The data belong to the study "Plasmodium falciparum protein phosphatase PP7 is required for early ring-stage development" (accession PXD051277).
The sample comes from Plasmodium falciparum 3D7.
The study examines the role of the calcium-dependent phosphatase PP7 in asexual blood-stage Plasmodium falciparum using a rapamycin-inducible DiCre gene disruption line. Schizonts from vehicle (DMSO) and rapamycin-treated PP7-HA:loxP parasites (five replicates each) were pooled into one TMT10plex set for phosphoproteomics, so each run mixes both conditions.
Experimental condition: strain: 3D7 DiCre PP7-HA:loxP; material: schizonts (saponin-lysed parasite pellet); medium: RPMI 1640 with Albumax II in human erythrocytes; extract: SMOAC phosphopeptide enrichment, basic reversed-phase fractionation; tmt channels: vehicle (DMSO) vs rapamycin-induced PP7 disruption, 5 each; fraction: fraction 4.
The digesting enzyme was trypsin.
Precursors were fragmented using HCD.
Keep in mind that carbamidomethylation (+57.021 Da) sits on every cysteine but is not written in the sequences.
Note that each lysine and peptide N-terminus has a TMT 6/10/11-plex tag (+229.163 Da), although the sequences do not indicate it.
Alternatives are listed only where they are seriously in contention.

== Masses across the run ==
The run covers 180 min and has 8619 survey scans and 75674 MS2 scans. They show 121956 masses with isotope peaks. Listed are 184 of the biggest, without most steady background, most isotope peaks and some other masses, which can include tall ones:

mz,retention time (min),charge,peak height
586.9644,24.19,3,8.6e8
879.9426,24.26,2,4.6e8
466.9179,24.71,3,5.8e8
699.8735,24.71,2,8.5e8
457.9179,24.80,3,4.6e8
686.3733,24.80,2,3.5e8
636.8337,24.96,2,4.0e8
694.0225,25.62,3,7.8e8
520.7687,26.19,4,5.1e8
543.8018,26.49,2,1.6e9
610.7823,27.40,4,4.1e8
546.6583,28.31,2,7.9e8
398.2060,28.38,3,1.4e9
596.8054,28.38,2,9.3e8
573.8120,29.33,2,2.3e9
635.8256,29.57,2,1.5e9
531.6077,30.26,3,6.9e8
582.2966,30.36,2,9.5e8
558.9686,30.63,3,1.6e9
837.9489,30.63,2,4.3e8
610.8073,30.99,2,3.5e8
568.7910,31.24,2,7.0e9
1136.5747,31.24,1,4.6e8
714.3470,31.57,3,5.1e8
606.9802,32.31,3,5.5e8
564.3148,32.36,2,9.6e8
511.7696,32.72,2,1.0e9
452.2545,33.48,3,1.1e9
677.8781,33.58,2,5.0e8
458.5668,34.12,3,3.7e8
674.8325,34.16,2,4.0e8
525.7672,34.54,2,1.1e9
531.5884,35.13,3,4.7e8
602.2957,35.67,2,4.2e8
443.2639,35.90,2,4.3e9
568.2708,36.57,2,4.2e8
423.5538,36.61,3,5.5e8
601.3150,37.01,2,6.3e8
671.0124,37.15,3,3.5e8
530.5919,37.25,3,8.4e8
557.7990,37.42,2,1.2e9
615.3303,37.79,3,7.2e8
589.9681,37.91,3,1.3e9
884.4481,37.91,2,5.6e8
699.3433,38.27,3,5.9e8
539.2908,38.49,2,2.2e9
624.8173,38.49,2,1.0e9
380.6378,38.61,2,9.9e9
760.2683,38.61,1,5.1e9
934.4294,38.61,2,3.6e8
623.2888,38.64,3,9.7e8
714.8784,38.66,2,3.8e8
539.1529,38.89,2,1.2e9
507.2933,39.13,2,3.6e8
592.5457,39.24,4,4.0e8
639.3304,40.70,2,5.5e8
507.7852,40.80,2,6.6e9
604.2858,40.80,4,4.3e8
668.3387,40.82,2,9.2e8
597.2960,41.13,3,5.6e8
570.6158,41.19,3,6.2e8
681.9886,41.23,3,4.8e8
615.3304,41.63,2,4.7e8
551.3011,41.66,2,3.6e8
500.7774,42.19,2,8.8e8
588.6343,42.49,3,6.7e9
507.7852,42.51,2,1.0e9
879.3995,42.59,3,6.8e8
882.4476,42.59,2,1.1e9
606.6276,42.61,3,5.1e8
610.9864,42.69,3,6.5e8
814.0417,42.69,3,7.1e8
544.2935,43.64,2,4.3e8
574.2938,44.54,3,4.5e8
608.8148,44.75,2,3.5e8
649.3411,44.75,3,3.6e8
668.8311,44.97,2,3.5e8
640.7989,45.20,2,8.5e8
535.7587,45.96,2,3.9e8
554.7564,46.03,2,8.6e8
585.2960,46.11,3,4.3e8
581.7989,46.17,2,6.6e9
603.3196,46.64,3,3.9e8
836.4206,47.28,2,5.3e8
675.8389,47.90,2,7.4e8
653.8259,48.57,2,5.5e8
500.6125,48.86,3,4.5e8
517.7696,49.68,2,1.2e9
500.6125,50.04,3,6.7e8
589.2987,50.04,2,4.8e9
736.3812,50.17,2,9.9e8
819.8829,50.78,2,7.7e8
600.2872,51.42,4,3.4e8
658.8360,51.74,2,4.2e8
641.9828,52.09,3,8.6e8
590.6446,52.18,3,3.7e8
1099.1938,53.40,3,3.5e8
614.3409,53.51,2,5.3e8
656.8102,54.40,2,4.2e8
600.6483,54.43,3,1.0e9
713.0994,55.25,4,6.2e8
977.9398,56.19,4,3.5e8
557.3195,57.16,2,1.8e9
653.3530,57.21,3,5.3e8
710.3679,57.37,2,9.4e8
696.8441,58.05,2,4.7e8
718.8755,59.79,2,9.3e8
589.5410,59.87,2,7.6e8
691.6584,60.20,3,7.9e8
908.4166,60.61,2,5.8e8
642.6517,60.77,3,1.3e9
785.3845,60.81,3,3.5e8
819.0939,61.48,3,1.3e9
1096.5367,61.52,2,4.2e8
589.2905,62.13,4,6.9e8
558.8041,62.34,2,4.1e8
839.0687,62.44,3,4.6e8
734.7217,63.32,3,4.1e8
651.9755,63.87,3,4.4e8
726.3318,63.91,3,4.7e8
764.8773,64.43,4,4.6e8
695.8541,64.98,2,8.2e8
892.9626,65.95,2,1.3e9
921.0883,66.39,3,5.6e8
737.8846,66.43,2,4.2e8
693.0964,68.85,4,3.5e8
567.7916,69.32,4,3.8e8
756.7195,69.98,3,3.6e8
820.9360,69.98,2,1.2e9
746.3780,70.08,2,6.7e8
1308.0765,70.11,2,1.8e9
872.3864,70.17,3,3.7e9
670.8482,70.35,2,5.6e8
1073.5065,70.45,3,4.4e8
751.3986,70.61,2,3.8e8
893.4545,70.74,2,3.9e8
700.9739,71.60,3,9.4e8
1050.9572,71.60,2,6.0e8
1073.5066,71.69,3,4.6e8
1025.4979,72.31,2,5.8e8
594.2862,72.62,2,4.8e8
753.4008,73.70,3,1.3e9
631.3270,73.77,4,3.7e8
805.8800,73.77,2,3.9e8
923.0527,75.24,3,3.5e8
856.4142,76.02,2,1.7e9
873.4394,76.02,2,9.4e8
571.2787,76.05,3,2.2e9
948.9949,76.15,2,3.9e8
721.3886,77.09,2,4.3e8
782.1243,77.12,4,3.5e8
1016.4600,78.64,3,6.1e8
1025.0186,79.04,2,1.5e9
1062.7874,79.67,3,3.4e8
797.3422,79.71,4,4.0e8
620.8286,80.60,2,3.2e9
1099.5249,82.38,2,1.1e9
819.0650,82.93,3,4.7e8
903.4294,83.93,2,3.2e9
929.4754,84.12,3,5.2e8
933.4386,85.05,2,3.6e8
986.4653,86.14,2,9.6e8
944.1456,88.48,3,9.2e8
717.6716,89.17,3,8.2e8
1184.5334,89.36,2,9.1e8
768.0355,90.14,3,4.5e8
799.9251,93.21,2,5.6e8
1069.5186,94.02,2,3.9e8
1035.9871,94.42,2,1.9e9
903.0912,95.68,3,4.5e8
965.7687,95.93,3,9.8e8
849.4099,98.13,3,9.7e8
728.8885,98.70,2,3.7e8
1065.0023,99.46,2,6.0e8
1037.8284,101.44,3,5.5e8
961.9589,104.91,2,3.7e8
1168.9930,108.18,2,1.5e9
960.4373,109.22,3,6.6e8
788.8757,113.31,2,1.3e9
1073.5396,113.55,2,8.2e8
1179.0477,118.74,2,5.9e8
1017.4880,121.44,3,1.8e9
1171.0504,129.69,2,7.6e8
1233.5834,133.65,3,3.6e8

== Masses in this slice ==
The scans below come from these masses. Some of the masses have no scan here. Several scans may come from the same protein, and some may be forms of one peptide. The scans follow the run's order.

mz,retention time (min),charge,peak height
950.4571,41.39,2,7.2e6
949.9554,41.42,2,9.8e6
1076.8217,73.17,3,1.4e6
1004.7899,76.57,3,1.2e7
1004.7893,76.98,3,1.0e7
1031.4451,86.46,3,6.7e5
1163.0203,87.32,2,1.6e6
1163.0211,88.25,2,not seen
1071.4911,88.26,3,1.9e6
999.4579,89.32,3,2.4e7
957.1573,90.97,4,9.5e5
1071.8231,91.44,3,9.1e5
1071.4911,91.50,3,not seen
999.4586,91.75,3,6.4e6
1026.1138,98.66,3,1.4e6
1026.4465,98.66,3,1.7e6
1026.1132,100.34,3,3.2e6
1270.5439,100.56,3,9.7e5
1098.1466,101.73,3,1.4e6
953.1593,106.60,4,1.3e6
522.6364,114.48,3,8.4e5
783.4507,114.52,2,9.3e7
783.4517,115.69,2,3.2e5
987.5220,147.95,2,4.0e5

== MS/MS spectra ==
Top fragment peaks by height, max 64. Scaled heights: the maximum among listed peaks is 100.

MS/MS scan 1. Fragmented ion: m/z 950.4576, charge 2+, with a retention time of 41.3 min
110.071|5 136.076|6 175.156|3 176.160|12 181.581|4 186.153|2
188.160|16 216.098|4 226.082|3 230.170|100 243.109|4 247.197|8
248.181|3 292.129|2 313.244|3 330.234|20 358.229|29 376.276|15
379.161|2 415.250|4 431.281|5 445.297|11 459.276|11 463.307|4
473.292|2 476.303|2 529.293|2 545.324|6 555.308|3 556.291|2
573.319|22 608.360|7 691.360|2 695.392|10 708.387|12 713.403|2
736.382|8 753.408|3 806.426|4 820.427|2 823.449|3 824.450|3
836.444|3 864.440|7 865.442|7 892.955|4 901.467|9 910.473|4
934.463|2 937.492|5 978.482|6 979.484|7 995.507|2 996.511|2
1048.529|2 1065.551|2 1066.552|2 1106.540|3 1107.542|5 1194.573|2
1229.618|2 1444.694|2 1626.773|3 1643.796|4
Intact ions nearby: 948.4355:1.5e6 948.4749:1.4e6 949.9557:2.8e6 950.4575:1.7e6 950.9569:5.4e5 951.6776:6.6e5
Best match: QTNYQNQSYS(ph)K isolated at M+1, 0.50; QTNYQNQS(ph)YSK isolated at M+1, 0.50
The doubt is over which residue is modified.
Source protein: Palmitoyltransferase (PF3D7_0528400, Q8I3I3)
Peak assignments, taking the likeliest candidate: 376.276 is y1+ +K, 358.229 is b1+ +Q, 459.276 is b2+ +T, 573.319 is b3+ +N, 736.382 is b4+ +Y, 864.440 is b5+ +Q, 978.482 is b6+ +N, 1106.540 is b7+ +Q, 445.297 is y2-H3PO4+, 608.360 is y3-H3PO4+, 695.392 is y4-H3PO4+, 823.449 is y5-H3PO4+, 937.492 is y6-H3PO4+, 1065.551 is y7-H3PO4+, 555.308 is b3-H2O+, 556.291 is b3-NH3+, 330.234 is a1+, 431.281 is a2+, 545.324 is a3+, 708.387 is a4+, 836.444 is a5+, 379.161 is TNY internal, 136.076 is imm. Y, 230.170 is cleaved tag, 824.450 is y5-H3PO4+ iso1, 865.442 is b5+ iso1, 979.484 is b6+ iso1, 1066.552 is y7-H3PO4+ iso1, 1107.542 is b7+ iso1

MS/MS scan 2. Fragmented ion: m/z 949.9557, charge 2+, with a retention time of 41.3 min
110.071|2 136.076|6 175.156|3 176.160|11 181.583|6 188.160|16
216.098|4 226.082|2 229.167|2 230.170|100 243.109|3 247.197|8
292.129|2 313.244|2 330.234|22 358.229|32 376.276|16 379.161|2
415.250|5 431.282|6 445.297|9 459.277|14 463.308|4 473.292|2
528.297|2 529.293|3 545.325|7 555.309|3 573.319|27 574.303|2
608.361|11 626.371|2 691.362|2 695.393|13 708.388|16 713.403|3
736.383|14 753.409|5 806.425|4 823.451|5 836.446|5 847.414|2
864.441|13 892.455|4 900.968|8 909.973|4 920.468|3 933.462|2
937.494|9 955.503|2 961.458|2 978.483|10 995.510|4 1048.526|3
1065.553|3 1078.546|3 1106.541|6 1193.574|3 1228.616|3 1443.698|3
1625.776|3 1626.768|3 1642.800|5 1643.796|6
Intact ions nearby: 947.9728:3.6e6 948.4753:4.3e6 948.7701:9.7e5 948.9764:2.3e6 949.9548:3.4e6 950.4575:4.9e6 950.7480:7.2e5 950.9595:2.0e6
Best match: QTNYQNQS(ph)YSK, 0.60; QTNYQNQSYS(ph)K, 0.40
The doubt is over which residue is modified.
Source protein: Palmitoyltransferase (PF3D7_0528400, Q8I3I3)
Peak assignments, taking the likeliest candidate: 376.276 is y1+ +K, 463.308 is y2+ +S, 626.371 is y3+ +Y, 358.229 is b1+ +Q, 459.277 is b2+ +T, 573.319 is b3+ +N, 736.383 is b4+ +Y, 864.441 is b5+ +Q, 978.483 is b6+ +N, 1106.541 is b7+ +Q, 445.297 is y2-H2O+, 608.361 is y3-H2O+, 695.393 is y4-H3PO4+, 823.451 is y5-H3PO4+, 937.494 is y6-H3PO4+, 1065.553 is y7-H3PO4+, 1228.616 is y8-H3PO4+, 1443.698 is y10-H3PO4+, 555.309 is b3-H2O+, 847.414 is b5-NH3+, 961.458 is b6-NH3+, 330.234 is a1+, 431.282 is a2+, 545.325 is a3+, 708.388 is a4+, 836.446 is a5+, 1078.546 is a7+, 900.968 is parent-H3PO4++, 216.098 is TN internal, 243.109 is QN internal, 292.129 is YQ internal, 379.161 is TNY internal, 136.076 is imm. Y, 230.170 is cleaved tag

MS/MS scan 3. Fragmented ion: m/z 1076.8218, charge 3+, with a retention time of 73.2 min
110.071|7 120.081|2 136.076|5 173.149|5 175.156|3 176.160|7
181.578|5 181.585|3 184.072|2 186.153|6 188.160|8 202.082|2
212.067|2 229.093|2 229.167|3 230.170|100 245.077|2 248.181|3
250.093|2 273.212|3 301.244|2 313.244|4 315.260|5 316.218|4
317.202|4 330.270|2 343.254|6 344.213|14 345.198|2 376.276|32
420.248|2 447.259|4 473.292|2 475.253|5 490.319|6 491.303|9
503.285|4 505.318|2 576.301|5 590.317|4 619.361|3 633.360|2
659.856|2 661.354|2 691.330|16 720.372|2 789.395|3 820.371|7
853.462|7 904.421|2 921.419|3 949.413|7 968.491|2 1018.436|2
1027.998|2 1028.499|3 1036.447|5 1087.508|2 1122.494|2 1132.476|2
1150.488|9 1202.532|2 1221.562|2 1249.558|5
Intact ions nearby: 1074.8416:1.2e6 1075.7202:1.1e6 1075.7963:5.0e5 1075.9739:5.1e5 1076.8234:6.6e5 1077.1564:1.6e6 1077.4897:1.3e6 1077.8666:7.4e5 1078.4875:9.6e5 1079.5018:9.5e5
Best match: NMTDEESNVISM(ox)SEGKDS(ph)NDDK, 0.95
Source protein: Palmitoyltransferase (PF3D7_0528400, Q8I3I3)
Peak assignments: 376.276 is y1+ +K, 491.303 is y2+ +D, 720.372 is y4+ +ND, 344.213 is b1+ +N, 475.253 is b2+ +M, 576.301 is b3+ +T, 691.330 is b4+ +D, 820.371 is b5+ +E, 949.413 is b6+ +E, 1036.447 is b7+ +S, 1150.488 is b8+ +N, 1249.558 is b9+ +V, 473.292 is y2-H2O+, 789.395 is y5-H3PO4+, 904.421 is y6-H3PO4+, 659.856 is y8-H3PO4++, 1018.436 is b7-H2O+, 1132.476 is b8-H2O+, 316.218 is a1+, 447.259 is a2+, 921.419 is a6+, 1122.494 is a8+, 1221.562 is a9+, 230.170 is cleaved tag

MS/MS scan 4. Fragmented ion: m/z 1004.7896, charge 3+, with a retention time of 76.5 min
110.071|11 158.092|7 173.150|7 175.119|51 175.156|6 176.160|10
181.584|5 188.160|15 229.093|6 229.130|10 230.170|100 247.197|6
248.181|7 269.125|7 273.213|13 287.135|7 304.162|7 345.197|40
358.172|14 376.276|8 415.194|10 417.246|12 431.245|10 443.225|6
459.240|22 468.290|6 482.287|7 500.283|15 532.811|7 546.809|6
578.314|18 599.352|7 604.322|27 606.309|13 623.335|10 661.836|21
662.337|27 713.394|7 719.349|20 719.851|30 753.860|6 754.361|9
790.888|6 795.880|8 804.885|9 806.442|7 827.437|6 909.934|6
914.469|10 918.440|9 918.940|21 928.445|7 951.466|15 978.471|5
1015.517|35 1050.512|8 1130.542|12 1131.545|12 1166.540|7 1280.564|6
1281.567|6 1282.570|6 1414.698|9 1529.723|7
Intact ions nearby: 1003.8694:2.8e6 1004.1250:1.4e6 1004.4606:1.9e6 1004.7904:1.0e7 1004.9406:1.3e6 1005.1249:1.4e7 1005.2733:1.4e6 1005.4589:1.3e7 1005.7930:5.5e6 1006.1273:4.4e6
Best match: DNFKEDDDS(ph)TLDTSNNVM(ox)LER, 0.90; DNFKEDDDST(ph)LDTSNNVM(ox)LER, 0.05
The doubt is over which residue is modified.
Source protein: Palmitoyltransferase (PF3D7_0528400, Q8I3I3)
Peak assignments, taking the likeliest candidate: 175.119 is y1+ +R, 304.162 is y2+ +E, 417.246 is y3+ +L, 978.471 is y8+, 345.197 is b1+ +D, 459.240 is b2+ +N, 606.309 is b3+ +F, 482.287 is b4++ +K, 546.809 is b5++ +E, 604.322 is b6++ +D, 661.836 is b7++ +D, 719.349 is b8++ +D, 158.092 is y1-NH3+, 287.135 is y2-NH3+, 500.283 is y4-CH4SO+, 599.352 is y5-CH4SO+, 713.394 is y6-CH4SO+, 827.437 is y7-CH4SO+, 914.469 is y8-CH4SO+, 1015.517 is y9-CH4SO+, 1130.542 is y10-CH4SO+, 753.860 is b9-H3PO4++, 918.440 is b12-H3PO4++, 431.245 is a2+, 578.314 is a3+, 415.194 is SNNV internal, 230.170 is cleaved tag, 662.337 is b7++ iso1, 719.851 is b8++ iso1, 754.361 is b9-H3PO4++ iso1, 1131.545 is y10-CH4SO+ iso1

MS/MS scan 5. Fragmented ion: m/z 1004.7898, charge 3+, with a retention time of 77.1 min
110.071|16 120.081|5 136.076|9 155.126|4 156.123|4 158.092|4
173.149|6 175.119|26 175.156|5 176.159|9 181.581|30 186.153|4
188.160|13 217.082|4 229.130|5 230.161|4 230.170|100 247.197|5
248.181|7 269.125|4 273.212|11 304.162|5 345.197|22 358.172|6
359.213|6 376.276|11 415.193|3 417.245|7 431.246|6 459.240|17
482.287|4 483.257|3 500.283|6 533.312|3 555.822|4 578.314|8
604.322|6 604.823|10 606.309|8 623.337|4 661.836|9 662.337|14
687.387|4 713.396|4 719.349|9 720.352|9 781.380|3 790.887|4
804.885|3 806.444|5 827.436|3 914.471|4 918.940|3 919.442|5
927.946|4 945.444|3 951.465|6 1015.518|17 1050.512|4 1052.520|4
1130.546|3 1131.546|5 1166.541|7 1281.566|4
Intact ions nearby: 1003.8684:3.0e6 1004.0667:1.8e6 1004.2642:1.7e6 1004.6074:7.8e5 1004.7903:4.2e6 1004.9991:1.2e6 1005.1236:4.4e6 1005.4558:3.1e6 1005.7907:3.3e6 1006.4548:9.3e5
Best match: DNFKEDDDSTLDTS(ph)NNVM(ox)LER, 0.35; DNFKEDDDSTLDT(ph)SNNVM(ox)LER, 0.35; DNFKEDDDS(ph)TLDTSNNVM(ox)LER, 0.15; DNFKEDDDST(ph)LDTSNNVM(ox)LER, 0.10
The doubt is over which residue is modified.
Source protein: Palmitoyltransferase (PF3D7_0528400, Q8I3I3)
Peak assignments, taking the likeliest candidate: 175.119 is y1+ +R, 304.162 is y2+ +E, 417.245 is y3+ +L, 345.197 is b1+ +D, 459.240 is b2+ +N, 606.309 is b3+ +F, 482.287 is b4++ +K, 604.322 is b6++ +ED, 661.836 is b7++ +D, 719.349 is b8++ +D, 158.092 is y1-NH3+, 500.283 is y4-CH4SO+, 713.396 is y6-CH4SO+, 827.436 is y7-CH4SO+, 431.246 is a2+, 578.314 is a3+, 120.081 is imm. F, 230.170 is cleaved tag

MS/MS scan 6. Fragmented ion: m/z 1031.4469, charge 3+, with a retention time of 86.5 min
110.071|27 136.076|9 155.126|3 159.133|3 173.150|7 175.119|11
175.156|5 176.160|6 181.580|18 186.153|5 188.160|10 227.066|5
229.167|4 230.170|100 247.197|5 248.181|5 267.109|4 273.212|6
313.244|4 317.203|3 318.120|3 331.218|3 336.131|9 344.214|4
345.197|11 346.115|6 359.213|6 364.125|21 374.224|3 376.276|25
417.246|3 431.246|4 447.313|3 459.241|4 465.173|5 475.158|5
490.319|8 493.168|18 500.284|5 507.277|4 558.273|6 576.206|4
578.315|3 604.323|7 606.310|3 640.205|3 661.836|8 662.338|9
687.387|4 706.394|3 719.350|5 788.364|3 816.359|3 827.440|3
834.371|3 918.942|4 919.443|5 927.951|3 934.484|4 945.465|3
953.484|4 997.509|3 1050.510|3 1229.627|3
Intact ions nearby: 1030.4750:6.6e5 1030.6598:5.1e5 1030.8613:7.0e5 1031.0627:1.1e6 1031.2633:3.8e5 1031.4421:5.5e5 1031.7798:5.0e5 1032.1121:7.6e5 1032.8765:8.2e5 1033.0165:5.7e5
Best match: DNFKEDDDSTLDT(ph)S(ph)NNVM(ox)LER, 0.30; DNFKEDDDS(ph)TLDT(ph)SNNVM(ox)LER, 0.15; DNFKEDDDS(ph)TLDTS(ph)NNVM(ox)LER, 0.15; DNFKEDDDST(ph)LDTS(ph)NNVM(ox)LER, 0.10
The doubt is over which residue is modified.
Source protein: Palmitoyltransferase (PF3D7_0528400, Q8I3I3), if the peptide is right
Peak assignments, taking the likeliest candidate: 175.119 is y1+ +R, 417.246 is y3+ +LE, 345.197 is b1+ +D, 459.241 is b2+ +N, 606.310 is b3+ +F, 604.323 is b6++ +KED, 661.836 is b7++ +D, 719.350 is b8++ +D, 500.284 is y4-CH4SO+, 827.440 is y7-CH4SO+, 317.203 is a1+, 431.246 is a2+, 578.315 is a3+, 230.170 is cleaved tag, 662.338 is b7++ iso1

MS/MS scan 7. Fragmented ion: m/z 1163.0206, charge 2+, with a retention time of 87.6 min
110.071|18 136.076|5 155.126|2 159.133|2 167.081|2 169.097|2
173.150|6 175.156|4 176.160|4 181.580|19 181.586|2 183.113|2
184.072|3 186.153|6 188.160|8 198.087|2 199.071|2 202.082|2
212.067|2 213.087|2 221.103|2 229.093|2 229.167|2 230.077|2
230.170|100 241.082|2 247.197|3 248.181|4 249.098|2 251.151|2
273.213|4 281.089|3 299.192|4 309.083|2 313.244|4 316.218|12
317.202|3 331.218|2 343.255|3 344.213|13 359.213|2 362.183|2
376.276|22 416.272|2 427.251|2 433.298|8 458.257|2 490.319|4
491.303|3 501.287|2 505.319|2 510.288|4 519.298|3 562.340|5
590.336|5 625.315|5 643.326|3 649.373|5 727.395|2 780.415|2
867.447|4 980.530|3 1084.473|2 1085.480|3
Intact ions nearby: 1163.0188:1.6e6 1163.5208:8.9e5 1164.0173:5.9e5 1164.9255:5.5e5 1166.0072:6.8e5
Best match: NM(ox)TDEES(ph)NVISMSEGK, 0.70; NM(ox)T(ph)DEESNVISMSEGK, 0.30
The doubt is over which residue is modified.
Source protein: Palmitoyltransferase (PF3D7_0528400, Q8I3I3)
Peak assignments, taking the likeliest candidate: 376.276 is y1+ +K, 433.298 is y2+ +G, 562.340 is y3+ +E, 649.373 is y4+ +S, 780.415 is y5+ +M, 867.447 is y6+ +S, 980.530 is y7+ +I, 344.213 is b1+ +N, 416.272 is y2-NH3+, 427.251 is b2-CH4SO+, 643.326 is b4-CH4SO+, 316.218 is a1+, 230.170 is cleaved tag

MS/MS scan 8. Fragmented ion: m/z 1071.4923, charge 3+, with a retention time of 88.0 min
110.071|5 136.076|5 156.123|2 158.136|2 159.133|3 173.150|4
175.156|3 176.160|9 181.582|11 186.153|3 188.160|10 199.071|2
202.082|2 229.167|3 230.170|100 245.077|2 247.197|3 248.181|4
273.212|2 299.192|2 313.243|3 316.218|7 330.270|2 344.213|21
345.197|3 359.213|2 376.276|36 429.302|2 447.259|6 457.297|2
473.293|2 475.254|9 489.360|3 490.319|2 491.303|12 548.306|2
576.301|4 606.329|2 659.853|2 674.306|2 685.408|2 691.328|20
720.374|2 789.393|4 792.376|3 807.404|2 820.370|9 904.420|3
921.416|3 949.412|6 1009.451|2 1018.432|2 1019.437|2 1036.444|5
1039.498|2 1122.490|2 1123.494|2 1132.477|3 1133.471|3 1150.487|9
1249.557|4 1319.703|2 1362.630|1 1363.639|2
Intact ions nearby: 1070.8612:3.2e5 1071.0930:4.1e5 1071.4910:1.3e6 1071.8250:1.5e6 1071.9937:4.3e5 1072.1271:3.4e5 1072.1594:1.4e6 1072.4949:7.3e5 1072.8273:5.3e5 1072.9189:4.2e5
Against scan 3, this peptide measures about 15.99 Da lighter. Recurring here: that scan's b5+, b6+, b7+, b8+, b9+, y1+, y2+ and y4+.
Best match: NMTDEESNVISMSEGKDS(ph)NDDK, 0.50; NMTDEESNVIS(ph)MSEGKDSNDDK, 0.25; NMTDEESNVISMS(ph)EGKDSNDDK, 0.20
The doubt is over which residue is modified.
Source protein: Palmitoyltransferase (PF3D7_0528400, Q8I3I3)
Peak assignments, taking the likeliest candidate: 376.276 is y1+ +K, 491.303 is y2+ +D, 606.329 is y3+ +D, 720.374 is y4+ +N, 344.213 is b1+ +N, 475.254 is b2+ +M, 576.301 is b3+ +T, 691.328 is b4+ +D, 820.370 is b5+ +E, 949.412 is b6+ +E, 1036.444 is b7+ +S, 1150.487 is b8+ +N, 1249.557 is b9+ +V, 1362.630 is b10+ +I, 473.293 is y2-H2O+, 789.393 is y5-H3PO4+, 904.420 is y6-H3PO4+, 659.853 is y8-H3PO4++, 674.306 is b4-NH3+, 1018.432 is b7-H2O+, 1132.477 is b8-H2O+, 1133.471 is b8-NH3+, 316.218 is a1+, 447.259 is a2+, 548.306 is a3+, 792.376 is a5+, 921.416 is a6+, 1122.490 is a8+, 202.082 is SN internal, 245.077 is DE internal, 230.170 is cleaved tag, 1019.437 is b7-H2O+ iso1, 1123.494 is a8+ iso1, 1363.639 is b10+ iso1

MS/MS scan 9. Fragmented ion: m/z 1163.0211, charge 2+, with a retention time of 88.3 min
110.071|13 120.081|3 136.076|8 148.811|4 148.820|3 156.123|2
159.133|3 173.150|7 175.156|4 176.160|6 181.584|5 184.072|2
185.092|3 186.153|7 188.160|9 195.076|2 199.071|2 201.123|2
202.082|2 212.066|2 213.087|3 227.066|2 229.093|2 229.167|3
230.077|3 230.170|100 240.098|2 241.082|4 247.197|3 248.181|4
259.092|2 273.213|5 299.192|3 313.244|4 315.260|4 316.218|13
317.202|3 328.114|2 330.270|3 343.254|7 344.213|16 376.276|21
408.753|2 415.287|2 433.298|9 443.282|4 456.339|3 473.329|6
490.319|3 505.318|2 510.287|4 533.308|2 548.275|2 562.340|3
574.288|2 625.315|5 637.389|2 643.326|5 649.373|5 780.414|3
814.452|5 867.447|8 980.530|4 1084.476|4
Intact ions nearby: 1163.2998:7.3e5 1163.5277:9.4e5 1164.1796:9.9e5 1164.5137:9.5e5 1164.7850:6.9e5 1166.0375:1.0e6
Best match: NM(ox)T(ph)DEESNVISMSEGK, 0.55; NM(ox)TDEES(ph)NVISMSEGK, 0.45
The doubt is over which residue is modified.
Source protein: Palmitoyltransferase (PF3D7_0528400, Q8I3I3)
Peak assignments, taking the likeliest candidate: 376.276 is y1+ +K, 433.298 is y2+ +G, 562.340 is y3+ +E, 649.373 is y4+ +S, 780.414 is y5+ +M, 867.447 is y6+ +S, 980.530 is y7+ +I, 344.213 is b1+ +N, 415.287 is y2-H2O+, 574.288 is b3-H3PO4+, 316.218 is a1+, 230.170 is cleaved tag

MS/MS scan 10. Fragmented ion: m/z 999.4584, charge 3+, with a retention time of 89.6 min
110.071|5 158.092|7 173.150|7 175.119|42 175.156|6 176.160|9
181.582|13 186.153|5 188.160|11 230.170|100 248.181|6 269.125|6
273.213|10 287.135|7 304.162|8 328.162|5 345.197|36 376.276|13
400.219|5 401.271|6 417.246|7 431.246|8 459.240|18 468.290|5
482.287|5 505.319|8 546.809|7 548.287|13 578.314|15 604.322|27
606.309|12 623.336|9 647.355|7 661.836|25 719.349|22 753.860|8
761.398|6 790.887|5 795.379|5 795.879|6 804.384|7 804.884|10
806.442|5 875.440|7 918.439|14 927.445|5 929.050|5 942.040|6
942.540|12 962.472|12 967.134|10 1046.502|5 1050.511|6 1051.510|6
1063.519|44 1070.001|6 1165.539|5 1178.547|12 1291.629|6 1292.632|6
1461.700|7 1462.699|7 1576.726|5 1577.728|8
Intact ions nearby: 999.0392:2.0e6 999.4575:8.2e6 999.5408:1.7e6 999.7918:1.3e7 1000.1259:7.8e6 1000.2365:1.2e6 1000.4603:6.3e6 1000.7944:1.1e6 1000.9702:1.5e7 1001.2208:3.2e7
Relative to scan 4, the neutral mass is about 15.99 Da lighter. Recurring here: that scan's b4++, b5++, b6++, b7++, b8++, y1+, y2+ and y3+. Moved by the same mass: that scan's y8+ to 962.472.
Best match: DNFKEDDDS(ph)TLDTSNNVMLER, 0.90; DNFKEDDDST(ph)LDTSNNVMLER, 0.10
The doubt is over which residue is modified.
Source protein: Palmitoyltransferase (PF3D7_0528400, Q8I3I3)
Peak assignments, taking the likeliest candidate: 175.119 is y1+ +R, 304.162 is y2+ +E, 417.246 is y3+ +L, 548.287 is y4+ +M, 647.355 is y5+ +V, 761.398 is y6+ +N, 875.440 is y7+ +N, 962.472 is y8+ +S, 1063.519 is y9+ +T, 1178.547 is y10+ +D, 1291.629 is y11+ +L, 345.197 is b1+ +D, 459.240 is b2+ +N, 606.309 is b3+ +F, 482.287 is b4++ +K, 546.809 is b5++ +E, 604.322 is b6++ +D, 661.836 is b7++ +D, 719.349 is b8++ +D, 158.092 is y1-NH3+, 287.135 is y2-NH3+, 400.219 is y3-NH3+, 1046.502 is y9-NH3+, 1461.700 is y13-H3PO4+, 1576.726 is y14-H3PO4+, 753.860 is b9-H3PO4++, 804.384 is b10-H3PO4++, 918.439 is b12-H3PO4++, 431.246 is a2+, 578.314 is a3+, 328.162 is NNV internal, 230.170 is cleaved tag, 804.884 is b10-H3PO4++ iso1, 1292.632 is y11+ iso1, 1462.699 is y13-H3PO4+ iso1, 1577.728 is y14-H3PO4+ iso1

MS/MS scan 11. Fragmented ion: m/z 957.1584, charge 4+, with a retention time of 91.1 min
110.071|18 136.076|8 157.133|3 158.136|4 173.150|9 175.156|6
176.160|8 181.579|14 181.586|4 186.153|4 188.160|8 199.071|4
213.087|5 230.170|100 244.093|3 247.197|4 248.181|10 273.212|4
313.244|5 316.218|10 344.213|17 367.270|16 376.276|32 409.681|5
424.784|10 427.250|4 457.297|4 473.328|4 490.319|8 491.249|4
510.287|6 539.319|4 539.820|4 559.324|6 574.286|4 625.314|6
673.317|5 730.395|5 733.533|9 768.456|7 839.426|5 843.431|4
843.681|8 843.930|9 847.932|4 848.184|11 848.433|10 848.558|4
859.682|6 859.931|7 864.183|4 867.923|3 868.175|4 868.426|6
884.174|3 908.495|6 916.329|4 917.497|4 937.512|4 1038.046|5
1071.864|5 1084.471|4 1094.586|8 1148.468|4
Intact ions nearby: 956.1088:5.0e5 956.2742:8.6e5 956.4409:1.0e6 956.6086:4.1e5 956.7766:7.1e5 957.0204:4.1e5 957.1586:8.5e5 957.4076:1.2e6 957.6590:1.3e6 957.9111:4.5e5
Best match: NM(ox)T(ph)DEESNVIS(ph)MS(ph)EGKDS(ph)NDDKK, 0.40; NM(ox)T(ph)DEES(ph)NVIS(ph)MSEGKDS(ph)NDDKK, 0.15; NM(ox)T(ph)DEES(ph)NVIS(ph)MS(ph)EGKDSNDDKK, 0.15; NM(ox)T(ph)DEES(ph)NVISMS(ph)EGKDS(ph)NDDKK, 0.15
The doubt is over which residue is modified.
Source protein: Palmitoyltransferase (PF3D7_0528400, Q8I3I3)
Peak assignments, taking the likeliest candidate: 376.276 is y1+ +K, 733.533 is y2+ +K, 367.270 is y2++, 848.558 is y3+ +D, 424.784 is y3++, 539.319 is y5++ +ND, 344.213 is b1+ +N, 491.249 is b2+ +M(ox), 916.329 is b5+ +T(ph)DE, 427.250 is b2-CH4SO+, 574.286 is b3-H3PO4+, 1148.468 is b8-H3PO4+, 316.218 is a1+, 230.170 is cleaved tag, 539.820 is y5++ iso1

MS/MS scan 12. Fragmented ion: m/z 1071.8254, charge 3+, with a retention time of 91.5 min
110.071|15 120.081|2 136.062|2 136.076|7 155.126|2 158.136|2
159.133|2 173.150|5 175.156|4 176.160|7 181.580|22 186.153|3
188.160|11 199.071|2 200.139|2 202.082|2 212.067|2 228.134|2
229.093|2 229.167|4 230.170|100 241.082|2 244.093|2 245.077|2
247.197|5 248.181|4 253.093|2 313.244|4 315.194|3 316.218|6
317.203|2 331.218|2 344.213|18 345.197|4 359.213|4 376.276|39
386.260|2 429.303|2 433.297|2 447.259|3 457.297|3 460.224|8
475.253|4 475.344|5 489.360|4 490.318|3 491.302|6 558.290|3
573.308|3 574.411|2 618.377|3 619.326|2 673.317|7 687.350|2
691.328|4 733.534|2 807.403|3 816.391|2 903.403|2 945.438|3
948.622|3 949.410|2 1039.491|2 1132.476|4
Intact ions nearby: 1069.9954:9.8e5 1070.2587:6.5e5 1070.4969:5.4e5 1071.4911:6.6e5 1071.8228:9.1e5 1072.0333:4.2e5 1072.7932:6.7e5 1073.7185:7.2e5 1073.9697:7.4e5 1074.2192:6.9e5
Best match: NMTDEES(ph)NVISMSEGKDSNDDK isolated at M+1, 0.45; NMTDEESNVIS(ph)MSEGKDSNDDK isolated at M+1, 0.20; NMTDEESNVISMS(ph)EGKDSNDDK isolated at M+1, 0.20
The doubt is over which residue is modified.
Source protein: Palmitoyltransferase (PF3D7_0528400, Q8I3I3)
Peak assignments, taking the likeliest candidate: 376.276 is y1+ +K, 491.302 is y2+ +D, 807.403 is y5+ +SND, 344.213 is b1+ +N, 475.253 is b2+ +M, 691.328 is b4+ +TD, 949.410 is b6+ +EE, 558.290 is b3-H2O+, 673.317 is b4-H2O+, 1132.476 is b8-H3PO4+, 316.218 is a1+, 447.259 is a2+, 230.170 is cleaved tag

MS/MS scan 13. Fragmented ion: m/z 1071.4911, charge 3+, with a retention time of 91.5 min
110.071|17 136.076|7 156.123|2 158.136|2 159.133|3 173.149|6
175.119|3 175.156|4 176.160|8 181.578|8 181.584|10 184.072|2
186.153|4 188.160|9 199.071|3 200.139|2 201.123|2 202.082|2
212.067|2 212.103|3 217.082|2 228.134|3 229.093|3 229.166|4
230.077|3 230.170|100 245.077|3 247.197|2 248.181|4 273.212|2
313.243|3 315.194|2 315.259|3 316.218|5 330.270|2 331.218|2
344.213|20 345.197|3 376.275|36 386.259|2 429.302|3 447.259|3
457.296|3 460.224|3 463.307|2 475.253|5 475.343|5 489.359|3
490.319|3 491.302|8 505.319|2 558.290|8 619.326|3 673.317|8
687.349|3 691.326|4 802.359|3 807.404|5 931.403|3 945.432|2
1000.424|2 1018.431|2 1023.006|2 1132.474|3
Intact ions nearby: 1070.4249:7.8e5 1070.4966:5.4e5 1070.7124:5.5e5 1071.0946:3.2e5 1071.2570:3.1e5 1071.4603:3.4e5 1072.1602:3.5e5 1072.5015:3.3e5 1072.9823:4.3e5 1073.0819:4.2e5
Relative to scan 3, the neutral mass is about 15.99 Da lighter. Shared peaks include that scan's b1+, b2+, y1+ and y2+.
Best match: NMT(ph)DEESNVISMSEGKDSNDDK, 0.60; NMTDEES(ph)NVISMSEGKDSNDDK, 0.25; NMTDEESNVIS(ph)MSEGKDSNDDK, 0.05; NMTDEESNVISMS(ph)EGKDSNDDK, 0.05
The doubt is over which residue is modified.
Source protein: Palmitoyltransferase (PF3D7_0528400, Q8I3I3)
Peak assignments, taking the likeliest candidate: 376.275 is y1+ +K, 491.302 is y2+ +D, 807.404 is y5+ +SND, 344.213 is b1+ +N, 475.253 is b2+ +M, 558.290 is b3-H3PO4+, 673.317 is b4-H3PO4+, 802.359 is b5-H3PO4+, 931.403 is b6-H3PO4+, 1018.431 is b7-H3PO4+, 1132.474 is b8-H3PO4+, 316.218 is a1+, 447.259 is a2+, 230.170 is cleaved tag

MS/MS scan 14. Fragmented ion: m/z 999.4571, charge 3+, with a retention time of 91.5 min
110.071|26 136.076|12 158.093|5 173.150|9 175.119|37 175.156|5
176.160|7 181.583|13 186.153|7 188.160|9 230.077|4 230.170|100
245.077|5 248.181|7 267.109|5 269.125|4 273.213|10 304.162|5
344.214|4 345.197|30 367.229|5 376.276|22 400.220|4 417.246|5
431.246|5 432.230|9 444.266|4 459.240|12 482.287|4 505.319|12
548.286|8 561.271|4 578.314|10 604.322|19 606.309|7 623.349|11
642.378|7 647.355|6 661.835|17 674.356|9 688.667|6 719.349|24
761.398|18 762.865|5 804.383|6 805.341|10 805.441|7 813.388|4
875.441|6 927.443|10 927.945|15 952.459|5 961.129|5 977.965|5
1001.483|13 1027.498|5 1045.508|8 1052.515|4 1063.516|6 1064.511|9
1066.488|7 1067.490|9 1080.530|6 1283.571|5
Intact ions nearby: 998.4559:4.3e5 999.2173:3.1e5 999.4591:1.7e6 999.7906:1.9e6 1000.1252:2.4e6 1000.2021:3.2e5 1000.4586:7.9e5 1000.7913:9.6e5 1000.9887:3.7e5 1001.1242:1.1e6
The same precursor as scan 10, but 2 min later. A modification may sit on another residue here, which would move the fragments between the two sites. The peaks in common include that scan's b8++, y1+, y2+, y3+, y4+, y5+, y6+ and y7+.
Best match: DNFKEDDDSTLDTS(ph)NNVMLER, 0.65; DNFKEDDDSTLDT(ph)SNNVMLER, 0.20; DNFKEDDDST(ph)LDTSNNVMLER, 0.10
The doubt is over which residue is modified.
Source protein: Palmitoyltransferase (PF3D7_0528400, Q8I3I3)
Peak assignments, taking the likeliest candidate: 175.119 is y1+ +R, 304.162 is y2+ +E, 417.246 is y3+ +L, 548.286 is y4+ +M, 647.355 is y5+ +V, 761.398 is y6+ +N, 875.441 is y7+ +N, 345.197 is b1+ +D, 459.240 is b2+ +N, 606.309 is b3+ +F, 482.287 is b4++ +K, 604.322 is b6++ +ED, 661.835 is b7++ +D, 719.349 is b8++ +D, 762.865 is b9++ +S, 813.388 is b10++ +T, 927.443 is b12++ +LD, 977.965 is b13++ +T, 158.093 is y1-NH3+, 400.220 is y3-NH3+, 1045.508 is y9-H3PO4+, 804.383 is b10-H2O++, 431.246 is a2+, 578.314 is a3+, 230.170 is cleaved tag, 927.945 is b12++ iso1

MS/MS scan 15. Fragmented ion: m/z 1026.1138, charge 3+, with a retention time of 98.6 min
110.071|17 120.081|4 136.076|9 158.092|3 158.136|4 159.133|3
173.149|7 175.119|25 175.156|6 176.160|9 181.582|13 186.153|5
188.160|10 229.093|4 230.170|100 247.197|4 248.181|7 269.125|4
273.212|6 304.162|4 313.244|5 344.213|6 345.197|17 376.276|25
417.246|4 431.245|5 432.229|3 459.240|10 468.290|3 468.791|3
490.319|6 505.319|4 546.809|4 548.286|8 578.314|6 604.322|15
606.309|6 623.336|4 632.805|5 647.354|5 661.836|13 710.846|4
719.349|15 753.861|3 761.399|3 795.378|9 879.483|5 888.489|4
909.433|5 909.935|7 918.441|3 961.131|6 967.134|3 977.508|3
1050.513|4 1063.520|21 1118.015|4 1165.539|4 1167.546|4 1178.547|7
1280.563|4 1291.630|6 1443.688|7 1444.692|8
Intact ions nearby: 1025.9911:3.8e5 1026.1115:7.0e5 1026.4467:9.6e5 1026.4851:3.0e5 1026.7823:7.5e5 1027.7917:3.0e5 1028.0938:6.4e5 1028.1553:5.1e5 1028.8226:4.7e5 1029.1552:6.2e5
Against scan 10, the neutral mass is about 79.97 Da heavier. Recurring here: scan 10's y2+, y3+, y4+, y5+, y6+, y9+, y10+ and y11+.
Best match: DNFKEDDDS(ph)T(ph)LDTSNNVMLER, 0.99
Source protein: Palmitoyltransferase (PF3D7_0528400, Q8I3I3)
Peak assignments: 175.119 is y1+ +R, 304.162 is y2+ +E, 417.246 is y3+ +L, 548.286 is y4+ +M, 647.354 is y5+ +V, 761.399 is y6+ +N, 1063.520 is y9+ +TSN, 1178.547 is y10+ +D, 1291.630 is y11+ +L, 345.197 is b1+ +D, 459.240 is b2+ +N, 606.309 is b3+ +F, 546.809 is b5++ +KE, 604.322 is b6++ +D, 661.836 is b7++ +D, 719.349 is b8++ +D, 158.092 is y1-NH3+, 753.861 is b9-H3PO4++, 431.245 is a2+, 578.314 is a3+, 120.081 is imm. F, 230.170 is cleaved tag

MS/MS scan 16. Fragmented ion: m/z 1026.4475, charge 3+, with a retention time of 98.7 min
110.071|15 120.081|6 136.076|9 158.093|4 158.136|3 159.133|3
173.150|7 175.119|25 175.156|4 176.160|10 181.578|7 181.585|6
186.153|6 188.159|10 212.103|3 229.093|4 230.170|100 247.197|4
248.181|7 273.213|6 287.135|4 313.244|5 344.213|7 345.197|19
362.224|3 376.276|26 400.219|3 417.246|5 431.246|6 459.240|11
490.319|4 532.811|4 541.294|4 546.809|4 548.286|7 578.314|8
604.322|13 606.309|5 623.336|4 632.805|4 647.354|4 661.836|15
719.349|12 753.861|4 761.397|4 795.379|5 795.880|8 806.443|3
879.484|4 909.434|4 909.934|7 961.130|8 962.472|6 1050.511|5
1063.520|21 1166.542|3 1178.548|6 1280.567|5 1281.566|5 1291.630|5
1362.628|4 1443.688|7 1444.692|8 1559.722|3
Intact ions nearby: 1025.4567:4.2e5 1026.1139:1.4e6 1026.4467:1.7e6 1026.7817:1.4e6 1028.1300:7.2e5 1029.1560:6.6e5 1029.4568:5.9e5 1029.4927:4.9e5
Best match: DNFKEDDDS(ph)T(ph)LDTSNNVMLER isolated at M+1, 0.99
Source protein: Palmitoyltransferase (PF3D7_0528400, Q8I3I3)
Peak assignments: 175.119 is y1+ +R, 417.246 is y3+ +LE, 548.286 is y4+ +M, 647.354 is y5+ +V, 761.397 is y6+ +N, 962.472 is y8+ +SN, 1063.520 is y9+ +T, 1178.548 is y10+ +D, 1291.630 is y11+ +L, 345.197 is b1+ +D, 459.240 is b2+ +N, 606.309 is b3+ +F, 546.809 is b5++ +KE, 604.322 is b6++ +D, 661.836 is b7++ +D, 719.349 is b8++ +D, 158.093 is y1-NH3+, 287.135 is y2-NH3+, 400.219 is y3-NH3+, 753.861 is b9-H3PO4++, 1281.566 is b18-H3PO4++, 431.246 is a2+, 578.314 is a3+, 120.081 is imm. F, 230.170 is cleaved tag

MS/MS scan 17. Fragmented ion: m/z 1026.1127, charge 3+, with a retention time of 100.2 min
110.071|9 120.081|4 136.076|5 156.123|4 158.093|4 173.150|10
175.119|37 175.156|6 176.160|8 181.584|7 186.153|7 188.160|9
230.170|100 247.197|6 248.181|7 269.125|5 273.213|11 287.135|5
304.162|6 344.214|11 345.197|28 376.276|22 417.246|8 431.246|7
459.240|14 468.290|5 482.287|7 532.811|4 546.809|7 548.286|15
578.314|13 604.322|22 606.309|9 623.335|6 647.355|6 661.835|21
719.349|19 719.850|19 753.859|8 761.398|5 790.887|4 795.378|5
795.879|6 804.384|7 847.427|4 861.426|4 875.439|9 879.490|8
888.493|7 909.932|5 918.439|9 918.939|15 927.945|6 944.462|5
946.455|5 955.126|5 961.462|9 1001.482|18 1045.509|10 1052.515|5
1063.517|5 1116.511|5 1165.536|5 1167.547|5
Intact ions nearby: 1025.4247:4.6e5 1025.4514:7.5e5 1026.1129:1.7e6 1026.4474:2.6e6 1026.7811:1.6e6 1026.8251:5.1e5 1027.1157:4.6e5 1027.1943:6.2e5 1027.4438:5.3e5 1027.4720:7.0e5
The same precursor as scan 15, but 2 min later. A modification may sit on another residue here, which would move the fragments between the two sites. The peaks in common include scan 15's b7++, b8++, y1+, y2+, y3+, y4+, y5+ and y6+.
Best match: DNFKEDDDS(ph)TLDTS(ph)NNVMLER, 0.80; DNFKEDDDST(ph)LDTS(ph)NNVMLER, 0.10; DNFKEDDDS(ph)TLDT(ph)SNNVMLER, 0.05
The doubt is over which residue is modified.
Source protein: Palmitoyltransferase (PF3D7_0528400, Q8I3I3)
Peak assignments, taking the likeliest candidate: 175.119 is y1+ +R, 304.162 is y2+ +E, 417.246 is y3+ +L, 548.286 is y4+ +M, 647.355 is y5+ +V, 761.398 is y6+ +N, 875.439 is y7+ +N, 345.197 is b1+ +D, 459.240 is b2+ +N, 606.309 is b3+ +F, 482.287 is b4++ +K, 546.809 is b5++ +E, 604.322 is b6++ +D, 661.835 is b7++ +D, 719.349 is b8++ +D, 158.093 is y1-NH3+, 287.135 is y2-NH3+, 944.462 is y8-H3PO4+, 1045.509 is y9-H3PO4+, 753.859 is b9-H3PO4++, 804.384 is b10-H3PO4++, 918.439 is b12-H3PO4++, 431.246 is a2+, 578.314 is a3+, 120.081 is imm. F, 230.170 is cleaved tag, 719.850 is b8++ iso1, 918.939 is b12-H3PO4++ iso1

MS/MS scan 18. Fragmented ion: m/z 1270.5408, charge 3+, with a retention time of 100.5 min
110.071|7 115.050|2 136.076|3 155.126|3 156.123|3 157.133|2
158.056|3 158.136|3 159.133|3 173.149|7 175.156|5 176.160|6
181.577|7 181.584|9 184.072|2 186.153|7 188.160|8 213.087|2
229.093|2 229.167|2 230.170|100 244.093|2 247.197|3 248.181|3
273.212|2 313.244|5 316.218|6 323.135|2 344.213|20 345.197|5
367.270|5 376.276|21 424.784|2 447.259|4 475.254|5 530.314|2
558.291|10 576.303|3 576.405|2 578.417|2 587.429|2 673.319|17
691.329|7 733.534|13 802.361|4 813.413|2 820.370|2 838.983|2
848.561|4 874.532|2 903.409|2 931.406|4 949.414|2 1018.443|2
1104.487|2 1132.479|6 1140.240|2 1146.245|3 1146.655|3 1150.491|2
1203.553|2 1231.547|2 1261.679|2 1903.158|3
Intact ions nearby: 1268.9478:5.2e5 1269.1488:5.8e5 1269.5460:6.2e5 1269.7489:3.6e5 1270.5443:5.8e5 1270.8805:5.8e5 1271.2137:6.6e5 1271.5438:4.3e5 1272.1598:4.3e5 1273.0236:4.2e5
Compared with scan 3, the neutral mass is about 581.16 Da heavier. Shared peaks include scan 3's b1+, b2+, b3+, b4+, b5+, b6+ and y1+.
Best match: NMTDEES(ph)NVIS(ph)MS(ph)EGKDS(ph)NDDKK, 0.90
Source protein: Palmitoyltransferase (PF3D7_0528400, Q8I3I3)
Peak assignments: 376.276 is y1+ +K, 733.534 is y2+ +K, 367.270 is y2++, 848.561 is y3+ +D, 424.784 is y3++, 344.213 is b1+ +N, 475.254 is b2+ +M, 576.303 is b3+ +T, 691.329 is b4+ +D, 820.370 is b5+ +E, 949.414 is b6+ +E, 530.314 is y5-H2O++, 1146.655 is y6-H3PO4+, 1261.679 is y7-H3PO4+, 558.291 is b3-H2O+, 673.319 is b4-H2O+, 802.361 is b5-H2O+, 931.406 is b6-H2O+, 1018.443 is b7-H3PO4+, 1132.479 is b8-H3PO4+, 1231.547 is b9-H3PO4+, 316.218 is a1+, 447.259 is a2+, 230.170 is cleaved tag

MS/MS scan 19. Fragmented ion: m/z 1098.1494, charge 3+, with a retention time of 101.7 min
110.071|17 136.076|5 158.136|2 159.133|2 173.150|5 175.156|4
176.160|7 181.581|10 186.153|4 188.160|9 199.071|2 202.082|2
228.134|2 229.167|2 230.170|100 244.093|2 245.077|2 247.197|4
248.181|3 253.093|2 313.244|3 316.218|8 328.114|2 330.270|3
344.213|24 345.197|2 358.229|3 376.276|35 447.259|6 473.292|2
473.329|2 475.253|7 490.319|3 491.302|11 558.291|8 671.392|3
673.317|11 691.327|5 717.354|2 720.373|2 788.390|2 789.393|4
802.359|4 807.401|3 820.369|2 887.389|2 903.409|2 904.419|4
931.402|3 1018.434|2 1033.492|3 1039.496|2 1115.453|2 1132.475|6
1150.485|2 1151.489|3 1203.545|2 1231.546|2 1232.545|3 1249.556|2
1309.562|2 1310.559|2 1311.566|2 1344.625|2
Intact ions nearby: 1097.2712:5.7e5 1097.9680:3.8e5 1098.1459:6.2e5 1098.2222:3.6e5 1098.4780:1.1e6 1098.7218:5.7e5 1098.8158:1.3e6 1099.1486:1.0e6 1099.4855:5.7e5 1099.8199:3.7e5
Best match: NMTDEESNVIS(ph)MSEGKDS(ph)NDDK, 0.30; NMTDEESNVIS(ph)MS(ph)EGKDSNDDK, 0.20; NMTDEESNVISMS(ph)EGKDS(ph)NDDK, 0.20; NMTDEES(ph)NVISMSEGKDS(ph)NDDK, 0.10
The doubt is over which residue is modified.
Source protein: Palmitoyltransferase (PF3D7_0528400, Q8I3I3), if the peptide is right
Peak assignments, taking the likeliest candidate: 376.276 is y1+ +K, 491.302 is y2+ +D, 720.373 is y4+ +ND, 344.213 is b1+ +N, 475.253 is b2+ +M, 691.327 is b4+ +TD, 820.369 is b5+ +E, 1150.485 is b8+ +ESN, 1249.556 is b9+ +V, 473.292 is y2-H2O+, 789.393 is y5-H3PO4+, 904.419 is y6-H3PO4+, 558.291 is b3-H2O+, 673.317 is b4-H2O+, 802.359 is b5-H2O+, 931.402 is b6-H2O+, 1018.434 is b7-H2O+, 1132.475 is b8-H2O+, 1231.546 is b9-H2O+, 1344.625 is b10-H2O+, 316.218 is a1+, 447.259 is a2+, 230.170 is cleaved tag, 1151.489 is b8+ iso1, 1232.545 is b9-H2O+ iso1

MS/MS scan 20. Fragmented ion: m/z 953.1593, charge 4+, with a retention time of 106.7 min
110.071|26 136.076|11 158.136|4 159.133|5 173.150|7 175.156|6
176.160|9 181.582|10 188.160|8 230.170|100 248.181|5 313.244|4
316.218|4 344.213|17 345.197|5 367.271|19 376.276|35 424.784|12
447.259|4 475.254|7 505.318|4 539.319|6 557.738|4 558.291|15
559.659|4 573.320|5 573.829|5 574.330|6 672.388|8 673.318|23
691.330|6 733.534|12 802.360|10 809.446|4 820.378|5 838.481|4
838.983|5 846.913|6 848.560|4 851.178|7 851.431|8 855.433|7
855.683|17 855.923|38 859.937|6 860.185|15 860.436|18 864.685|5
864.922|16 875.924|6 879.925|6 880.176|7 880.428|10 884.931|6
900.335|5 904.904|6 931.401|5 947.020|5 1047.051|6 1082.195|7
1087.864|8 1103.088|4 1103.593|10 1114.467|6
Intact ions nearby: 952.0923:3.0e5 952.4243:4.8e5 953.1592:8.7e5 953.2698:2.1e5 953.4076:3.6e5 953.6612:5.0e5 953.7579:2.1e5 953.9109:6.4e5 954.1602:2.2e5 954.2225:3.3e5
Best match: NMT(ph)DEES(ph)NVIS(ph)MSEGKDS(ph)NDDKK, 0.40; NMT(ph)DEES(ph)NVISMS(ph)EGKDS(ph)NDDKK, 0.35; NMT(ph)DEESNVIS(ph)MS(ph)EGKDS(ph)NDDKK, 0.20
The doubt is over which residue is modified.
Source protein: Palmitoyltransferase (PF3D7_0528400, Q8I3I3)
Peak assignments, taking the likeliest candidate: 376.276 is y1+ +K, 733.534 is y2+ +K, 367.271 is y2++, 848.560 is y3+ +D, 424.784 is y3++, 539.319 is y5++ +ND, 344.213 is b1+ +N, 475.254 is b2+ +M, 900.335 is b5+ +T(ph)DE, 573.829 is y6-H3PO4++, 838.481 is y9-H3PO4++, 558.291 is b3-H3PO4+, 673.318 is b4-H3PO4+, 802.360 is b5-H3PO4+, 931.401 is b6-H3PO4+, 316.218 is a1+, 447.259 is a2+, 230.170 is cleaved tag, 574.330 is y6-H3PO4++ iso1, 838.983 is y9-H3PO4++ iso1

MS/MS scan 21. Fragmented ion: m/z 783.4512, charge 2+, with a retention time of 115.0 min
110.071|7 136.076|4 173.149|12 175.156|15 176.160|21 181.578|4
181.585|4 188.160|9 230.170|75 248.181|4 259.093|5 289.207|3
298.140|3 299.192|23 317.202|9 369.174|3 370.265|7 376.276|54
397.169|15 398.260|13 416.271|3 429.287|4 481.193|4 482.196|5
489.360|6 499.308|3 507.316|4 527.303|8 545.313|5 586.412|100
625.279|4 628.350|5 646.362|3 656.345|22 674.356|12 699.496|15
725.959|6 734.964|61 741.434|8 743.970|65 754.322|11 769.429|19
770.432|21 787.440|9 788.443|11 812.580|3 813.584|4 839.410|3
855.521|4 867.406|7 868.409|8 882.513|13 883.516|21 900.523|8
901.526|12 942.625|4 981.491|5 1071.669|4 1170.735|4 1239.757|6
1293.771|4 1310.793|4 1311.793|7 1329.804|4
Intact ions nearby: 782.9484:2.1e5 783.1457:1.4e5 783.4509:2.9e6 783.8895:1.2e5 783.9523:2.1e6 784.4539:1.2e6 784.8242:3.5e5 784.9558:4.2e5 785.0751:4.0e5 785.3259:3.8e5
Best match: S(ph)VEEIIPIK, 0.99
Source protein: Palmitoyltransferase (PF3D7_0528400, Q8I3I3)
Peak assignments: 376.276 is y1+ +K, 489.360 is y2+ +I, 586.412 is y3+ +P, 699.496 is y4+ +I, 812.580 is y5+ +I, 397.169 is b1+ +S(ph), 625.279 is b3+ +VE, 754.322 is b4+ +E, 867.406 is b5+ +I, 398.260 is b2-H3PO4+, 527.303 is b3-H3PO4+, 656.345 is b4-H3PO4+, 769.429 is b5-H3PO4+, 882.513 is b6-H3PO4+, 369.174 is a1+, 839.410 is a5+, 230.170 is cleaved tag

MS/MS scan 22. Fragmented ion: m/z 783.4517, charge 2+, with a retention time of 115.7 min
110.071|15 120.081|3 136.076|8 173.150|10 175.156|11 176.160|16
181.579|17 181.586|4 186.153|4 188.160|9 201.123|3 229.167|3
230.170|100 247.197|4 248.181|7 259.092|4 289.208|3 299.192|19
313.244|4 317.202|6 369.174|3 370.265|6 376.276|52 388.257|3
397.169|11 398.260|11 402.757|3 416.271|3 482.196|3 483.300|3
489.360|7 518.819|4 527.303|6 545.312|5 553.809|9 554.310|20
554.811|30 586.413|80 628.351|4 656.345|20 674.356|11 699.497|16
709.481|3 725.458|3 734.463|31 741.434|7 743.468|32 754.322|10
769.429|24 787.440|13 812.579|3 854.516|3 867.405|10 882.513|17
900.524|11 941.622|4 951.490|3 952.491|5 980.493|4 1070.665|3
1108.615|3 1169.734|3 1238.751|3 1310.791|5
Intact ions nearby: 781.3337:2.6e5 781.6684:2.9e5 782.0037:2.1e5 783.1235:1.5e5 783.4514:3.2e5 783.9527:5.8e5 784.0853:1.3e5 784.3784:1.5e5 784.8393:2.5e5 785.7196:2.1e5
Same precursor as scan 21. Shared peaks include scan 21's b1+, b4+, b5+, y1+, y2+, y3+, y4+ and y5+.
Best match: S(ph)VEEIIPIK, 0.99
Source protein: Palmitoyltransferase (PF3D7_0528400, Q8I3I3)
Peak assignments: 376.276 is y1+ +K, 489.360 is y2+ +I, 586.413 is y3+ +P, 699.497 is y4+ +I, 812.579 is y5+ +I, 941.622 is y6+ +E, 1070.665 is y7+ +E, 1169.734 is y8+ +V, 397.169 is b1+ +S(ph), 754.322 is b4+ +VEE, 867.405 is b5+ +I, 980.493 is b6+ +I, 398.260 is b2-H3PO4+, 527.303 is b3-H3PO4+, 656.345 is b4-H3PO4+, 769.429 is b5-H3PO4+, 882.513 is b6-H3PO4+, 369.174 is a1+, 952.491 is a6+, 734.463 is parent-H3PO4++, 259.092 is EE internal, 230.170 is cleaved tag

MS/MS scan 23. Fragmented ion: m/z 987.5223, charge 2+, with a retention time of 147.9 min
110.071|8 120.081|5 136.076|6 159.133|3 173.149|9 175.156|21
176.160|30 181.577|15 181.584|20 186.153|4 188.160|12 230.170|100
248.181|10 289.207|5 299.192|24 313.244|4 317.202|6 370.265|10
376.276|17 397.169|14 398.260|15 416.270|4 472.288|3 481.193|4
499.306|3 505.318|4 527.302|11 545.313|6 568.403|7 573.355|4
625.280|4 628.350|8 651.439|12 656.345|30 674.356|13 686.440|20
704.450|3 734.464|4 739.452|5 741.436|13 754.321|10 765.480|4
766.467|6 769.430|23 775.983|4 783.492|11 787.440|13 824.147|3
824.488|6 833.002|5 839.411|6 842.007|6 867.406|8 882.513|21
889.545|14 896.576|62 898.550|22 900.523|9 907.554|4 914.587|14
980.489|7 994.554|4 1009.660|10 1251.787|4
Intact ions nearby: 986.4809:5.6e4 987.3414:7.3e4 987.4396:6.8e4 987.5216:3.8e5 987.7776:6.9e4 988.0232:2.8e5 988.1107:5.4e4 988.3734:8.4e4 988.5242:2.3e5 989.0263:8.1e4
Against scan 22, this peptide measures about 408.14 Da heavier. Recurring here: scan 22's b1+, b4+, b5+ and b6+. Moved by the same mass: that scan's y3+ to 994.554 (y6+ here).
Best match: S(ph)VEEIIPIKT(ph)NI, 0.99
Source protein: Palmitoyltransferase (PF3D7_0528400, Q8I3I3)
Peak assignments: 994.554 is y6+, 397.169 is b1+ +S(ph), 625.280 is b3+ +VE, 754.321 is b4+ +E, 867.406 is b5+ +I, 980.489 is b6+ +I, 686.440 is y4-H3PO4+, 896.576 is y6-H3PO4+, 1009.660 is y7-H3PO4+, 545.313 is y7-H2O++, 1251.787 is y9-H3PO4+, 398.260 is b2-H3PO4+, 527.302 is b3-H3PO4+, 656.345 is b4-H3PO4+, 769.430 is b5-H3PO4+, 882.513 is b6-H3PO4+, 839.411 is a5+, 568.403 is PIK internal, 230.170 is cleaved tag

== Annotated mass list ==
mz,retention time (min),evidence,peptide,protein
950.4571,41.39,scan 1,QTNYQNQSYS(ph)K isolated at M+1 (site uncertain),Palmitoyltransferase (Q8I3I3)
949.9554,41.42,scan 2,QTNYQNQS(ph)YSK (site uncertain),Palmitoyltransferase (Q8I3I3)
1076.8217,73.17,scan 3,NMTDEESNVISM(ox)SEGKDS(ph)NDDK,Palmitoyltransferase (Q8I3I3)
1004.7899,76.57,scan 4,DNFKEDDDS(ph)TLDTSNNVM(ox)LER (site uncertain),Palmitoyltransferase (Q8I3I3)
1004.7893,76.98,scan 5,DNFKEDDDSTLDTS(ph)NNVM(ox)LER (site uncertain),Palmitoyltransferase (Q8I3I3)
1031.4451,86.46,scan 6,DNFKEDDDSTLDT(ph)S(ph)NNVM(ox)LER (only a guess),"Palmitoyltransferase (Q8I3I3), if the peptide is right"
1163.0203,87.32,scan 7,NM(ox)TDEES(ph)NVISMSEGK (site uncertain),Palmitoyltransferase (Q8I3I3)
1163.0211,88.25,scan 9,NM(ox)T(ph)DEESNVISMSEGK (site uncertain),Palmitoyltransferase (Q8I3I3)
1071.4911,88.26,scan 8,NMTDEESNVISMSEGKDS(ph)NDDK (site uncertain),Palmitoyltransferase (Q8I3I3)
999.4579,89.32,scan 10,DNFKEDDDS(ph)TLDTSNNVMLER (site uncertain),Palmitoyltransferase (Q8I3I3)
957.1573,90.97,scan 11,NM(ox)T(ph)DEESNVIS(ph)MS(ph)EGKDS(ph)NDDKK (site uncertain),Palmitoyltransferase (Q8I3I3)
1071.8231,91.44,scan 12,NMTDEES(ph)NVISMSEGKDSNDDK isolated at M+1 (site uncertain),Palmitoyltransferase (Q8I3I3)
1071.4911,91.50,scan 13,NMT(ph)DEESNVISMSEGKDSNDDK (site uncertain),Palmitoyltransferase (Q8I3I3)
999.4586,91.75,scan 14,DNFKEDDDSTLDTS(ph)NNVMLER (site uncertain),Palmitoyltransferase (Q8I3I3)
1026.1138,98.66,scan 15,DNFKEDDDS(ph)T(ph)LDTSNNVMLER,Palmitoyltransferase (Q8I3I3)
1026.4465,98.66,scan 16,DNFKEDDDS(ph)T(ph)LDTSNNVMLER isolated at M+1,Palmitoyltransferase (Q8I3I3)
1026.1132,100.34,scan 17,DNFKEDDDS(ph)TLDTS(ph)NNVMLER (site uncertain),Palmitoyltransferase (Q8I3I3)
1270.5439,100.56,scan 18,NMTDEES(ph)NVIS(ph)MS(ph)EGKDS(ph)NDDKK,Palmitoyltransferase (Q8I3I3)
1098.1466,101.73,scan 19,NMTDEESNVIS(ph)MSEGKDS(ph)NDDK (only a guess),"Palmitoyltransferase (Q8I3I3), if the peptide is right"
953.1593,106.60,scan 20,NMT(ph)DEES(ph)NVIS(ph)MSEGKDS(ph)NDDKK (site uncertain),Palmitoyltransferase (Q8I3I3)
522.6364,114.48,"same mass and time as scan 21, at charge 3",S(ph)VEEIIPIK,Palmitoyltransferase (Q8I3I3)
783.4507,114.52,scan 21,S(ph)VEEIIPIK,Palmitoyltransferase (Q8I3I3)
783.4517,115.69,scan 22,S(ph)VEEIIPIK,Palmitoyltransferase (Q8I3I3)
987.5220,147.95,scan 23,S(ph)VEEIIPIKT(ph)NI,Palmitoyltransferase (Q8I3I3)

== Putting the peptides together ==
- Scans 1, 2, 3, 4, 5, 7, 8, 9, 10, 11, 12, 13, 14, 15, 16, 17, 18, 20, 21, 22 and 23: 7 peptides of Palmitoyltransferase (PF3D7_0528400, Q8I3I3). These scans cover residues 13-35, 69-89, 338-348 and 395-406 of its 406 residues. Scans 6 and 19 may belong here too.